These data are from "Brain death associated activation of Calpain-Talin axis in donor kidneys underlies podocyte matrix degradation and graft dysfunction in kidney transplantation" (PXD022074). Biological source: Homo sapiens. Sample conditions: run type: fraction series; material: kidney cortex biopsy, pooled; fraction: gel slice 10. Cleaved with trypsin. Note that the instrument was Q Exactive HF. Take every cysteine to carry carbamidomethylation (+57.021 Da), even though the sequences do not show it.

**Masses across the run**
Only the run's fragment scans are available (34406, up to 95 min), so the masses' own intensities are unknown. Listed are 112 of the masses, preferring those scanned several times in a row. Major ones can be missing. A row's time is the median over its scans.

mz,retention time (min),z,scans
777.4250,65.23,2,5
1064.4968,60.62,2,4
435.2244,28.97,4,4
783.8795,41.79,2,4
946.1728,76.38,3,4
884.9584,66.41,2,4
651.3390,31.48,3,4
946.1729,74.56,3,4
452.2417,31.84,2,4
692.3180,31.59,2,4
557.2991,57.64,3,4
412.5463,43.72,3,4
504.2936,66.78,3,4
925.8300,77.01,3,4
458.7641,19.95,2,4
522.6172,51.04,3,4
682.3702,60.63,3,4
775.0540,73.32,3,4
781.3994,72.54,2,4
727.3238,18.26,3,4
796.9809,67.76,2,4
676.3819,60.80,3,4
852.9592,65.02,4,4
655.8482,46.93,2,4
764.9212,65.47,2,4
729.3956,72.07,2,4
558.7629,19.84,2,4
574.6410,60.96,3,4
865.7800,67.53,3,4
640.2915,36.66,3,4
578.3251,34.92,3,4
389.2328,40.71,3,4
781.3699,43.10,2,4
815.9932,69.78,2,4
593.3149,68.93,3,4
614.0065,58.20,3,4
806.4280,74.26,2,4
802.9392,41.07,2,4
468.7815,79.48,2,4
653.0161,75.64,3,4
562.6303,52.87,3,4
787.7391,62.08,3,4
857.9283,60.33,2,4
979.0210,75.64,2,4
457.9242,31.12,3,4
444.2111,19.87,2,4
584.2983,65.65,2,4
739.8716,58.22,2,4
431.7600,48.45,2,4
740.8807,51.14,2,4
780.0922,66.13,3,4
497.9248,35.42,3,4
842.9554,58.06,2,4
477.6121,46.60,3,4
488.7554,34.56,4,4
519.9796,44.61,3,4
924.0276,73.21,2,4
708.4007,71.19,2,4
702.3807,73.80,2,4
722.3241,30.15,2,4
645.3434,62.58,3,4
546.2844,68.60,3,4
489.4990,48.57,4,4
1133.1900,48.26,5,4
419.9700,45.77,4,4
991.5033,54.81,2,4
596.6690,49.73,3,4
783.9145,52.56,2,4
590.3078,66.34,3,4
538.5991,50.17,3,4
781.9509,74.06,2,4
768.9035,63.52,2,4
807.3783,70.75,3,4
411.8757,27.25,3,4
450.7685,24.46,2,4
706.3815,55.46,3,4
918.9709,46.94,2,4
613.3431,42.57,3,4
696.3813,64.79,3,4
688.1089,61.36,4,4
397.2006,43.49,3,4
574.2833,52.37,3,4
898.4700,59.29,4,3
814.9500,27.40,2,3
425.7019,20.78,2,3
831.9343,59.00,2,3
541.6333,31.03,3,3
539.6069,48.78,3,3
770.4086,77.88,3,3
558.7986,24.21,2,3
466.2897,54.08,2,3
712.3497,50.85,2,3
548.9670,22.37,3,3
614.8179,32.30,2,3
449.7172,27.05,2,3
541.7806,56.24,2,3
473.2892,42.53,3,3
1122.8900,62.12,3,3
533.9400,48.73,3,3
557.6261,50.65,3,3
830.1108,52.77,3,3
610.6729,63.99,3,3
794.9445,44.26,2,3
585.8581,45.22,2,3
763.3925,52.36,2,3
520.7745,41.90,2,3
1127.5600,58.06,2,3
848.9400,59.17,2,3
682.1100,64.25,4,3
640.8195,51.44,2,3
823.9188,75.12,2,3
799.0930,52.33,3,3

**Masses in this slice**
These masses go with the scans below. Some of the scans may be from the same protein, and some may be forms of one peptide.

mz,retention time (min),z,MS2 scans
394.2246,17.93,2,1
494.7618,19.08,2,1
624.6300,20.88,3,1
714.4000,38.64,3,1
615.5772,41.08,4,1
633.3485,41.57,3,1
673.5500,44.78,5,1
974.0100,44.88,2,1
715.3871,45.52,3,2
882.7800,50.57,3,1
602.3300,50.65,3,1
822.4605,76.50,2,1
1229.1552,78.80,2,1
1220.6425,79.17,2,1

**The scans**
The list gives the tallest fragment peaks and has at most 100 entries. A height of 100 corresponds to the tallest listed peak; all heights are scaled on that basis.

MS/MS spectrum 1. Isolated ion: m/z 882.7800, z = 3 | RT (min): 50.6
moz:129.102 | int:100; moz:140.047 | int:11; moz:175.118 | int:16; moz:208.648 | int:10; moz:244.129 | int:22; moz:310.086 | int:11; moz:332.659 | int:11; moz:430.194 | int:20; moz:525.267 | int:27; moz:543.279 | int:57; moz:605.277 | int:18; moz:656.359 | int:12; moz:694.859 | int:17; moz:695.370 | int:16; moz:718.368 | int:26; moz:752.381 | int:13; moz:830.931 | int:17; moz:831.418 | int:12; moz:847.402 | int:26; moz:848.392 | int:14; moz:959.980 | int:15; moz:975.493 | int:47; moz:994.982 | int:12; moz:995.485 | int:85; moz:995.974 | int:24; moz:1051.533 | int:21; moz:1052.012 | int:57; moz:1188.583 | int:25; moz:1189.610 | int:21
Peptide call: ADDKLIAEEGVDSLNVKELQAACR at M+2
Chance of being right: 70%
Alternative assignments: ADDKLIAEEGVDSLN[Deamidated]VKELQAACR at M+1 - 15%
From: Mitochondrial proton/calcium exchanger protein (LETM1, O95202)
Assignments under the best match: {"995.485": "y(18) 2+ isotope", "543.279": "b(5)", "975.493": "y(8)", "525.267": "b(5)-H2O", "847.402": "y(7)", "718.368": "y(6)", "244.129": "internal DK", "1051.533": "y(19) 2+", "430.194": "b(4)", "605.277": "y(5)", "694.859": "y(12) 2+", "175.118": "y(1)", "752.381": "y(13) 2+", "994.982": "y(18) 2+", "656.359": "b(6)"}

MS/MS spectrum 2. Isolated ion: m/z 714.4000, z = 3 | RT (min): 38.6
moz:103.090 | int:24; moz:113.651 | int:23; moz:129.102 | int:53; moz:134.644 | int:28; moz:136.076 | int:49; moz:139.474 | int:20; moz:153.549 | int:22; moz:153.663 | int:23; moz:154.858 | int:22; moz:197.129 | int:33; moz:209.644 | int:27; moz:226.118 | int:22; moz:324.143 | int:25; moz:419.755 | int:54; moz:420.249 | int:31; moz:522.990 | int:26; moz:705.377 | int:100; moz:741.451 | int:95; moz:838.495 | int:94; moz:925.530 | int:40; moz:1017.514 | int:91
Peptide call: NKKLEEGGPVYSPPAEVVVK at M+1
Chance of being right: 60%
Alternative assignments: something else - 40%
From: Mitochondrial proton/calcium exchanger protein (LETM1, O95202), if the peptide is right
Assignments: {"741.451": "y(7)", "838.495": "y(8)", "419.755": "y(8) 2+", "129.102": "y(1)-H2O", "136.076": "imm Y", "925.530": "y(9)", "226.118": "b(2)-NH3"}

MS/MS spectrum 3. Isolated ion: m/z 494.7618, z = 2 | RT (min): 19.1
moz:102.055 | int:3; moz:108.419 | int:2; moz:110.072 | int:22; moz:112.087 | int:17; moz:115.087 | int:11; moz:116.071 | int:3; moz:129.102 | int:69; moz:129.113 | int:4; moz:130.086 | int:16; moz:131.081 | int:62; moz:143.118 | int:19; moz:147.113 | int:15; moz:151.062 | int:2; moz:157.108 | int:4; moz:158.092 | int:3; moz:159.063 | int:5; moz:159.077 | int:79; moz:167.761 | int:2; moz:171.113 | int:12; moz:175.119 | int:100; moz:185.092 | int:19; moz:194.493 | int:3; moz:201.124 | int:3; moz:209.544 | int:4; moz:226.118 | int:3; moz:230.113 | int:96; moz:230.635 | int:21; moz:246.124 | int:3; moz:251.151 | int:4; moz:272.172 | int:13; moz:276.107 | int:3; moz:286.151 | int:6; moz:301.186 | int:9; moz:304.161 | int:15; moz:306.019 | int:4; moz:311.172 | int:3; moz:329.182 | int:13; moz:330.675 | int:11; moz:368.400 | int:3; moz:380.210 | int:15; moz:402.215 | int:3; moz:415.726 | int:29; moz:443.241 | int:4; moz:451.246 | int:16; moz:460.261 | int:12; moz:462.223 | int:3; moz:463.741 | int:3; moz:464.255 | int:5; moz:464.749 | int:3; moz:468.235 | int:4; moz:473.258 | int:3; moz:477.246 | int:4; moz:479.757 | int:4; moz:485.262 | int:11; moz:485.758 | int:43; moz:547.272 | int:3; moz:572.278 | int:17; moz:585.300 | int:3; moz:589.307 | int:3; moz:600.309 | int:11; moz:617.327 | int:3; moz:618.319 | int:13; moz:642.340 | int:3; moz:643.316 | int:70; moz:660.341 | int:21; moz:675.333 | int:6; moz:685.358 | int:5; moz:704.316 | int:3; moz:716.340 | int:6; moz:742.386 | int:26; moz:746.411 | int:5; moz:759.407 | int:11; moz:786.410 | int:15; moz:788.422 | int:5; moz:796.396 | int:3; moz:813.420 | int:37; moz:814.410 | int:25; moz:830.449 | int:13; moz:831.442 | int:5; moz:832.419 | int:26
Peptide call: SAAVAERER
Chance of being right: 99%
From: E3 ubiquitin-protein ligase TRIM47 (TRIM47, Q96LD4)
Assignments: {"175.119": "y(1)", "230.113": "b(3)", "159.077": "b(2)", "643.316": "y(5)-NH3", "131.081": "a(2)", "485.758": "precursor-H2O 2+", "813.420": "y(7)-NH3", "415.726": "y(7) 2+", "742.386": "y(6)-NH3", "814.410": "b(8)", "660.341": "y(5)", "143.118": "internal AV-CO", "112.087": "imm R-NH3", "572.278": "y(4)-NH3", "451.246": "y(8) 2+", "304.161": "y(2)", "380.210": "y(6) 2+", "786.410": "a(8)", "329.182": "b(4)", "830.449": "y(7)", "171.113": "internal AV", "460.261": "y(3)", "759.407": "y(6)", "330.675": "y(5) 2+", "301.186": "a(4)", "286.151": "y(2)-H2O", "685.358": "b(7)", "157.108": "y(1)-H2O", "129.113": "imm R", "443.241": "y(3)-NH3", "796.396": "b(8)-H2O", "589.307": "y(4)", "158.092": "y(1)-NH3", "311.172": "b(4)-H2O", "102.055": "imm E", "642.340": "y(5)-H2O"}

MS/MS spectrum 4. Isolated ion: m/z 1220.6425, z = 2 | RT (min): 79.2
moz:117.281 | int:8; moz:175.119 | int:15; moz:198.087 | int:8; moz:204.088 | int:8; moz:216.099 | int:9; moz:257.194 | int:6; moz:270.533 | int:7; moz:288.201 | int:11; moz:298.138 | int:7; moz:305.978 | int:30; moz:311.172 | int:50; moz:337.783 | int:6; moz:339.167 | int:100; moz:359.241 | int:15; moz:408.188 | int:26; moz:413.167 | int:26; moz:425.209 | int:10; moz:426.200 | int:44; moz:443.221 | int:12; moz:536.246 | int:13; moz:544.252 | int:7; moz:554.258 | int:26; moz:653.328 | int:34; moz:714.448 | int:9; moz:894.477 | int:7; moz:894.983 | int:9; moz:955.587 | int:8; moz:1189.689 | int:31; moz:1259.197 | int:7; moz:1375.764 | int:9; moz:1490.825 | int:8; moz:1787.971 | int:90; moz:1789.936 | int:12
Peptide call: [Gln->pyro-Glu]-QNLSQVPEADSVSFLQELLALR
Chance of being right: 99%
From: E3 ubiquitin-protein ligase TRIM47 (TRIM47, Q96LD4)
Assignments: {"339.167": "b(3)", "1787.971": "y(16)", "311.172": "a(3)", "426.200": "b(4)", "653.328": "b(6)", "1189.689": "y(10)", "408.188": "b(4)-H2O", "554.258": "b(5)", "413.167": "internal PEAD", "359.241": "y(3)", "175.119": "y(1)", "536.246": "b(5)-H2O", "288.201": "y(2)", "894.983": "y(16) 2+ isotope", "216.099": "internal SQ", "714.448": "y(6)", "955.587": "y(8)", "198.087": "a(2)", "1490.825": "y(13)", "298.138": "internal PEA", "894.477": "y(16) 2+"}

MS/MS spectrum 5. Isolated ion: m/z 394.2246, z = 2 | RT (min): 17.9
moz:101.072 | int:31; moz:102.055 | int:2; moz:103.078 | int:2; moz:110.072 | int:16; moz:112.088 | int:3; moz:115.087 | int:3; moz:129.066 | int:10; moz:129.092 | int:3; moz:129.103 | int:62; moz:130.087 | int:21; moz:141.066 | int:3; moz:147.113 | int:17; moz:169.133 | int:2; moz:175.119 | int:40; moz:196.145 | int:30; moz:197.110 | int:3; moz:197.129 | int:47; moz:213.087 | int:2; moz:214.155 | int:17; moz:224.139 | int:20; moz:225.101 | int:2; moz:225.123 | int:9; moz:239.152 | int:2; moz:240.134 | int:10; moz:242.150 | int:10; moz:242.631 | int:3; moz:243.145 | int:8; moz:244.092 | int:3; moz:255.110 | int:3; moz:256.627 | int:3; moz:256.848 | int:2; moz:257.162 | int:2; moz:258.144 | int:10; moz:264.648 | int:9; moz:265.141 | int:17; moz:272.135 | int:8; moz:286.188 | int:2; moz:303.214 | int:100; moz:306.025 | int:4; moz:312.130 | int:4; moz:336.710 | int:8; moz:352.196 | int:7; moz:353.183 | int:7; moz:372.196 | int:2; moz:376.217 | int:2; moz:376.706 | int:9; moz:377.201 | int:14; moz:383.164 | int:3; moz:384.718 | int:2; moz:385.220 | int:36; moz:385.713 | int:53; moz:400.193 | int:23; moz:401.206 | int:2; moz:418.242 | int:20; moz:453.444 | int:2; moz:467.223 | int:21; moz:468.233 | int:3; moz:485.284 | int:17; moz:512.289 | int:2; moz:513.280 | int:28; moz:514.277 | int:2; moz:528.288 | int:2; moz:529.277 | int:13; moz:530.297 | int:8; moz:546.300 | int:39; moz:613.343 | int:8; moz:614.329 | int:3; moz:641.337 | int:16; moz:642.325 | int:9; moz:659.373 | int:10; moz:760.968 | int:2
Peptide call: AGLQDRK
Chance of being right: 95%
From: Neurabin-2 (PPP1R9B, Q96SB3)
Assignments: {"303.214": "y(2)", "129.103": "y(1)-H2O", "385.713": "precursor-NH3 2+", "546.300": "y(4)", "385.220": "precursor-H2O 2+", "101.072": "a(2)", "513.280": "internal LQDR", "400.193": "internal QDR", "467.223": "b(5)-H2O", "130.087": "y(1)-NH3", "224.139": "b(3)-H2O", "418.242": "y(3)", "214.155": "a(3)", "147.113": "y(1)", "265.141": "y(4)-NH3 2+", "641.337": "b(6)", "529.277": "y(4)-NH3", "129.066": "b(2)", "242.150": "b(3)", "264.648": "y(4)-H2O 2+", "613.343": "a(6)", "272.135": "internal DR", "352.196": "b(4)-H2O", "353.183": "b(4)-NH3", "244.092": "internal QD", "112.088": "imm R-NH3", "528.288": "y(4)-H2O", "286.188": "y(2)-NH3"}

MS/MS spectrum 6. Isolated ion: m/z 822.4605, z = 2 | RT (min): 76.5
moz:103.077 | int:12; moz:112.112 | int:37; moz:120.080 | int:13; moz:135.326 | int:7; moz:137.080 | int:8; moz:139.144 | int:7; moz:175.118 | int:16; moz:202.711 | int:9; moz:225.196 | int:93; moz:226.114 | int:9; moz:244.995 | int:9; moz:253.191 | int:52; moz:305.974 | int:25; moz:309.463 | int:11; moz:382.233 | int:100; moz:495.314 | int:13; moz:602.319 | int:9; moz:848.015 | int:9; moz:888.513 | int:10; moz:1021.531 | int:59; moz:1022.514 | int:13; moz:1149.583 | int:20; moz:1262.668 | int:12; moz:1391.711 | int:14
Peptide call: [Delta:H(2)C(2)]-LLELQSIGTNNFLR
Chance of being right: 35%
Alternative assignments: something else - 65%
From: Mitochondrial proton/calcium exchanger protein (LETM1, O95202), if the peptide is right
Assignments: {"382.233": "b(3)", "225.196": "a(2)", "1021.531": "y(9)", "253.191": "b(2)", "112.112": "a(1)", "1149.583": "y(10)", "175.118": "y(1)", "1391.711": "y(12)", "120.080": "imm F", "495.314": "b(4)", "1262.668": "y(11)"}

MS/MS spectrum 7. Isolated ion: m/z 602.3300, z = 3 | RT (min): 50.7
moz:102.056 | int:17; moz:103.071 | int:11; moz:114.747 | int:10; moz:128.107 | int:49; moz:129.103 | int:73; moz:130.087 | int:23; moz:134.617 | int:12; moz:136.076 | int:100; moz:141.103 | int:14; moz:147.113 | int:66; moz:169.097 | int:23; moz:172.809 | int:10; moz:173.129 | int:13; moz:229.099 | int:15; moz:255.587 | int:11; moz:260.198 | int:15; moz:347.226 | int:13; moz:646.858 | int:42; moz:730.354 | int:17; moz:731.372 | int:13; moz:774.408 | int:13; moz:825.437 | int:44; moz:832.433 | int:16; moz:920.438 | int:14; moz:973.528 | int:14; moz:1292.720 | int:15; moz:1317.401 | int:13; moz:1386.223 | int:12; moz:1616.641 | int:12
Peptide call: unassigned

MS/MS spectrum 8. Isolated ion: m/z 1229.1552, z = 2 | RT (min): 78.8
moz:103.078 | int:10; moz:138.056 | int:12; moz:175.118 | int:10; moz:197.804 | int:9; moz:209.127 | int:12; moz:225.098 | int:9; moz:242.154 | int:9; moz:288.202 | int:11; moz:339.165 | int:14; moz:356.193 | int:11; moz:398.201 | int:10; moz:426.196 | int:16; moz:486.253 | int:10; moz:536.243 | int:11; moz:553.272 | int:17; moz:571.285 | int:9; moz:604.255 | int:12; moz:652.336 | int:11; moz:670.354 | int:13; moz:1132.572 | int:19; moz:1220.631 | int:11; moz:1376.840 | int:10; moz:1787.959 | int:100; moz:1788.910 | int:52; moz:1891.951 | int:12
Compared with scan 4, the neutral mass is about 17.03 Da heavier. Recurring here: that scan's y(1), y(2) and y(16). Moved by the same mass: scan 4's b(3) to 356.193, b(5) to 571.285, b(6) to 670.354.
Peptide call: QNLSQVPEADSVSFLQELLALR
Chance of being right: 60%
Alternative assignments: something else - 40%
From: E3 ubiquitin-protein ligase TRIM47 (TRIM47, Q96LD4), if the peptide is right
Assignments: {"1787.959": "y(16)", "553.272": "b(5)-H2O", "426.196": "b(4)-NH3", "339.165": "b(3)-NH3", "670.354": "b(6)", "356.193": "b(3)", "288.202": "y(2)", "175.118": "y(1)", "225.098": "b(2)-H2O", "571.285": "b(5)"}

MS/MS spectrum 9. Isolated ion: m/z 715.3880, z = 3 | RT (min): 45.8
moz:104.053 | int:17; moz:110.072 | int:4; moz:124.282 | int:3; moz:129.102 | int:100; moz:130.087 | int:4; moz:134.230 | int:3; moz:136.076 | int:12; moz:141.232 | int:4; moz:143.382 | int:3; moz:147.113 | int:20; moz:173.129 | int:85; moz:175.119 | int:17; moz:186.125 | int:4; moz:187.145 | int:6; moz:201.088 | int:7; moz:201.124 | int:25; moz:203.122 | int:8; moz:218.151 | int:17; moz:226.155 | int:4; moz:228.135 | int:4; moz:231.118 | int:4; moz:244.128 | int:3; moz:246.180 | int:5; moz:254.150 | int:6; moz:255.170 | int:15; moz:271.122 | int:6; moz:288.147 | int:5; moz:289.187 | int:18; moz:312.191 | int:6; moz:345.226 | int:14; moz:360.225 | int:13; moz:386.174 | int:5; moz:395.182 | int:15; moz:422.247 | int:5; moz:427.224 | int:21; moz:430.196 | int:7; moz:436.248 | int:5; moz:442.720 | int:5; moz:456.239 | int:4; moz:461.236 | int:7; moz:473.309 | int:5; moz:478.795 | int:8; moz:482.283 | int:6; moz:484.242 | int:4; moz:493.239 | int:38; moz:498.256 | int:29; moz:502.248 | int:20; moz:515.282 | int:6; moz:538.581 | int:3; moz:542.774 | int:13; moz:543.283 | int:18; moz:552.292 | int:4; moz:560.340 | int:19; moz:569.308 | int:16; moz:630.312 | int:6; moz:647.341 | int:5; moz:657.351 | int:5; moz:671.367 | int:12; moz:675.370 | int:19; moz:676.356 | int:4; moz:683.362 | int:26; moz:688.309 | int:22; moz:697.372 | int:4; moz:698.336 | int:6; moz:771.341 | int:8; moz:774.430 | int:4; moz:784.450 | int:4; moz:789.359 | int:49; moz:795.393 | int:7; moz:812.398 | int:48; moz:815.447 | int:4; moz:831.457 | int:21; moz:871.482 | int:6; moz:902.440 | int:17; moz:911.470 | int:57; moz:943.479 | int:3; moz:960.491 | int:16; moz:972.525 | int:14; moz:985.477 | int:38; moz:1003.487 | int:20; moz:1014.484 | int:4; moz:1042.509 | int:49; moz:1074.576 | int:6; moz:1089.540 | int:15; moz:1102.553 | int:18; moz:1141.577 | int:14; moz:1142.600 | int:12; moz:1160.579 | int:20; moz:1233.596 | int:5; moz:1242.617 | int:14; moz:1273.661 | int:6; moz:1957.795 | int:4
Peptide call: SIKADDKLIAEEGVDSLNVK
Chance of being right: 99%
From: Mitochondrial proton/calcium exchanger protein (LETM1, O95202)
Assignments: {"129.102": "y(1)-H2O", "173.129": "a(2)", "498.256": "b(5)-NH3", "201.124": "b(2)", "831.457": "y(8)", "1160.579": "y(11)", "147.113": "y(1)", "675.370": "y(6)", "560.340": "y(5)", "960.491": "y(9)", "1089.540": "y(10)", "972.525": "y(18) 2+", "360.225": "y(3)", "430.196": "internal KADD", "630.312": "b(6)", "871.482": "b(8)", "312.191": "b(3)-NH3", "1273.661": "y(12)", "515.282": "b(5)", "473.309": "y(4)", "246.180": "y(2)", "657.351": "b(12) 2+", "436.248": "b(8) 2+", "815.447": "y(15) 2+", "130.087": "y(1)-NH3", "774.430": "y(7)", "943.479": "y(9)-NH3"}

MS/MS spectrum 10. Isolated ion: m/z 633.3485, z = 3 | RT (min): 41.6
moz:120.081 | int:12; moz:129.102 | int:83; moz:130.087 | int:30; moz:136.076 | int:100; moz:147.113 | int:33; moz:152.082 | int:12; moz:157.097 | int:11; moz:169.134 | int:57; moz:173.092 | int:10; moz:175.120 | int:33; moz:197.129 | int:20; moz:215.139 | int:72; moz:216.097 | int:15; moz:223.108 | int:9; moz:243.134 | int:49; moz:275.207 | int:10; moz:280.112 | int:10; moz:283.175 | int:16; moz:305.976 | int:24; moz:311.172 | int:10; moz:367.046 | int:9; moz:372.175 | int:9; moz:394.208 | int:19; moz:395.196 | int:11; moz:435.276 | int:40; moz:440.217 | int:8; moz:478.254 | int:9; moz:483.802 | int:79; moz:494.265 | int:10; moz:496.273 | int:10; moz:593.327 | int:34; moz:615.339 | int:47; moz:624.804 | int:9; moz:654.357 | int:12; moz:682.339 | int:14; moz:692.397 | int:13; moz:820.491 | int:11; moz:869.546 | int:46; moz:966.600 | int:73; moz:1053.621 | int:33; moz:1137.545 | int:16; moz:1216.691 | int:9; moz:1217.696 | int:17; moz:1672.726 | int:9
Peptide call: LEEGGPVYSPPAEVVVKK
Chance of being right: 90%
From: Mitochondrial proton/calcium exchanger protein (LETM1, O95202)
Assignments: {"136.076": "imm Y", "129.102": "y(1)-H2O", "483.802": "y(9) 2+", "966.600": "y(9)", "215.139": "a(2)", "169.134": "internal PV-CO", "243.134": "b(2)", "869.546": "y(8)", "435.276": "y(8) 2+", "593.327": "internal PPAEVV", "147.113": "y(1)", "1053.621": "y(10)", "130.087": "y(1)-NH3", "197.129": "internal PV", "682.339": "b(7)", "496.273": "internal PAEVV", "311.172": "internal GGPV", "275.207": "y(2)", "1216.691": "y(11)", "372.175": "b(3)"}

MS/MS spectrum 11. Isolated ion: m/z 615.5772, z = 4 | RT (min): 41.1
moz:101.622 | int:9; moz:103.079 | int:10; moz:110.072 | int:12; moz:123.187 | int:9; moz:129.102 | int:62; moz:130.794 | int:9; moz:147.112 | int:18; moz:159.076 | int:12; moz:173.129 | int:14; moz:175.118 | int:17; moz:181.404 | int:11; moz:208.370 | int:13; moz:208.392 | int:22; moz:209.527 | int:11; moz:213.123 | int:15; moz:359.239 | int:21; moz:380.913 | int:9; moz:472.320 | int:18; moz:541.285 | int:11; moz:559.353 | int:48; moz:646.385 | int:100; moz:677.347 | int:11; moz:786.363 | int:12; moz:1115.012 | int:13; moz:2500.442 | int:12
Peptide call: GTPEKANEPVKTETMTVSSLAIR
Chance of being right: 90%
From: a variant or close relative of Band 4.1-like protein 1 (EPB41L1, Q9H4G0)
Assignments: {"646.385": "y(6)", "559.353": "y(5)", "359.239": "y(3)", "472.320": "y(4)", "175.118": "y(1)", "159.076": "b(2)"}

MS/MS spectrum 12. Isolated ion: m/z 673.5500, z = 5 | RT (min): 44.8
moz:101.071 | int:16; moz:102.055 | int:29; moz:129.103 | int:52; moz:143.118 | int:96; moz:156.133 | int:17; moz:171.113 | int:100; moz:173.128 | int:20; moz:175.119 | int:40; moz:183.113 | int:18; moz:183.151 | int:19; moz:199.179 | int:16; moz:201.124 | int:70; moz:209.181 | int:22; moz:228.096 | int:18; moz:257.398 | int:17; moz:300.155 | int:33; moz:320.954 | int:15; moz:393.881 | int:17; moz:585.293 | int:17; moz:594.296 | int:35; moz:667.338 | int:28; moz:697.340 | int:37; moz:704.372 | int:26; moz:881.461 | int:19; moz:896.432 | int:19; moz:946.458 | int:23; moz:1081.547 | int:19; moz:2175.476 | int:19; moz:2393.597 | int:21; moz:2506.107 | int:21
Peptide call: VAEVEGEQVDNKAKLEATLQEEAAIQQEHR at M+1
Chance of being right: 50%
Alternative assignments: something else - 50%
From: Mitochondrial proton/calcium exchanger protein (LETM1, O95202), if the peptide is right
Assignments: {"171.113": "b(2)", "143.118": "a(2)", "175.119": "y(1)", "697.340": "y(5)", "300.155": "b(3)", "102.055": "imm E", "1081.547": "y(9)", "881.461": "y(7)", "585.293": "b(6)", "101.071": "imm Q"}

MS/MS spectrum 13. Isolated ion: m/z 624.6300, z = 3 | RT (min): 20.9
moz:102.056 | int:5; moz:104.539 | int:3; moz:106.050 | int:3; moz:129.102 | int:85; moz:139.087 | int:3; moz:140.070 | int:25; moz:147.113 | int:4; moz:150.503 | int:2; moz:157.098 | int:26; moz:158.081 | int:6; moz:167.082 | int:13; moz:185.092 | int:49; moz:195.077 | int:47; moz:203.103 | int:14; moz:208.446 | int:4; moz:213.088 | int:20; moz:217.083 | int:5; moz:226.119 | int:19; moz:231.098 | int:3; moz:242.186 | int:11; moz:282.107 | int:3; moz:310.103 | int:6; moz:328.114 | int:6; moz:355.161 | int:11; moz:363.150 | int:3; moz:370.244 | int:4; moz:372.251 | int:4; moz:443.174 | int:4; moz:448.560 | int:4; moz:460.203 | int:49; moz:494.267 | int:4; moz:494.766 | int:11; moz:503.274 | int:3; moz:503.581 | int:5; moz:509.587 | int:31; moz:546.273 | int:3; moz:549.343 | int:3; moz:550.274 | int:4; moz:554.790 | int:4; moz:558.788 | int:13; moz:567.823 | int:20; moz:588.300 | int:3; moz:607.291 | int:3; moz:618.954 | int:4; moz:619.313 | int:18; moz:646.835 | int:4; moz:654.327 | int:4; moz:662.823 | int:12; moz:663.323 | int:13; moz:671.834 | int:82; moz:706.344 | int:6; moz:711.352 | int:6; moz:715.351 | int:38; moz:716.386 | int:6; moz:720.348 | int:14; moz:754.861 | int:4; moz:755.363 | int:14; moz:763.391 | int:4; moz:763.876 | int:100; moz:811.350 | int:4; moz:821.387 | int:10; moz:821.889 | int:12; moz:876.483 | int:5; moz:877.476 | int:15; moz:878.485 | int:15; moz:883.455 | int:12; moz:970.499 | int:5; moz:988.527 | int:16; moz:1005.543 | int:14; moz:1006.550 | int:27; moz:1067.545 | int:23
Peptide call: ETDPSPEERDKKPQES
Chance of being right: 90%
From: Band 4.1-like protein 1 (EPB41L1, Q9H4G0)
Assignments: {"763.876": "y(13) 2+", "671.834": "y(11) 2+", "460.203": "y(4)", "185.092": "internal PS", "715.351": "y(12) 2+", "509.587": "y(13) 3+", "157.098": "internal PS-CO", "213.088": "b(2)-H2O", "226.119": "internal PQ", "755.363": "b(13) 2+", "203.103": "a(2)", "558.788": "y(9) 2+", "663.323": "y(11)-NH3 2+", "167.082": "internal PS-H2O", "662.823": "y(11)-H2O 2+", "821.889": "y(14) 2+ isotope", "355.161": "internal PQE", "821.387": "y(14) 2+", "706.344": "y(12)-H2O 2+", "328.114": "b(3)-H2O", "716.386": "y(6)", "217.083": "y(2)-H2O", "970.499": "y(8)-NH3", "102.056": "a(1)", "754.861": "y(13)-H2O 2+", "443.174": "b(4)", "618.954": "precursor-NH3 3+", "494.267": "y(8) 2+", "550.274": "y(9)-NH3 2+", "588.300": "y(5)", "231.098": "b(2)", "363.150": "y(3)", "106.050": "y(1)"}

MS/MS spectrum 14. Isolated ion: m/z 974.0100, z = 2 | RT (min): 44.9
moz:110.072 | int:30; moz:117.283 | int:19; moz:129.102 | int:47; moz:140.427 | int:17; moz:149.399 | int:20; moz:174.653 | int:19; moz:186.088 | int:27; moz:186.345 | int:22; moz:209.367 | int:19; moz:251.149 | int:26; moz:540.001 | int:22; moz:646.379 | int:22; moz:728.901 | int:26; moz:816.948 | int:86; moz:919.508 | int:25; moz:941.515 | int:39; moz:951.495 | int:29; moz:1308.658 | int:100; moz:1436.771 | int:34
Peptide call: ANEPVKTETMTVSSLAIR
Chance of being right: 90%
From: a variant or close relative of Band 4.1-like protein 1 (EPB41L1, Q9H4G0)
Assignments: {"1308.658": "y(12)", "816.948": "y(15) 2+", "1436.771": "y(13)", "186.088": "b(2)", "646.379": "y(6)"}

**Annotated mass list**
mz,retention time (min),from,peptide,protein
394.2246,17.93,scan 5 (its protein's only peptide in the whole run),AGLQDRK,PPP1R9B (rests on one peptide)
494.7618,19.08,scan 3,SAAVAERER,TRIM47
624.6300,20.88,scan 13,ETDPSPEERDKKPQES,EPB41L1
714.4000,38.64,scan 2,NKKLEEGGPVYSPPAEVVVK at M+1 (uncertain),"LETM1, if the peptide is right"
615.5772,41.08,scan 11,GTPEKANEPVKTETMTVSSLAIR,a variant or close relative of EPB41L1
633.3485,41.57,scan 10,LEEGGPVYSPPAEVVVKK,LETM1
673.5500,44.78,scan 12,VAEVEGEQVDNKAKLEATLQEEAAIQQEHR at M+1 (uncertain),"LETM1, if the peptide is right"
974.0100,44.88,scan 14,ANEPVKTETMTVSSLAIR,a variant or close relative of EPB41L1
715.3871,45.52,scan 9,SIKADDKLIAEEGVDSLNVK,LETM1
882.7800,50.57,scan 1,ADDKLIAEEGVDSLNVKELQAACR at M+2 (uncertain),LETM1
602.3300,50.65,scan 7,unlabelled,-
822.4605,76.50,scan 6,[Delta:H(2)C(2)]-LLELQSIGTNNFLR (only a guess),"LETM1, if the peptide is right"
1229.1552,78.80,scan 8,QNLSQVPEADSVSFLQELLALR (uncertain),"TRIM47, if the peptide is right"
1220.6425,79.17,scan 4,[Gln->pyro-Glu]-QNLSQVPEADSVSFLQELLALR,TRIM47

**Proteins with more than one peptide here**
- Scans 1, 9 and 10: 3 peptides of Mitochondrial proton/calcium exchanger protein (LETM1, O95202). These scans cover residues 134-151 and 354-380 of its 739 residues. Scans 2, 6 and 12 may belong here too.
- Scans 3 and 4: 2 peptides of E3 ubiquitin-protein ligase TRIM47 (TRIM47, Q96LD4). These scans cover residues 258-266 and 319-340 of its 638 residues. Scan 8 may belong here too.
- Scans 11, 13 and 14: 3 peptides of Band 4.1-like protein 1 (EPB41L1, Q9H4G0) or of its close relatives.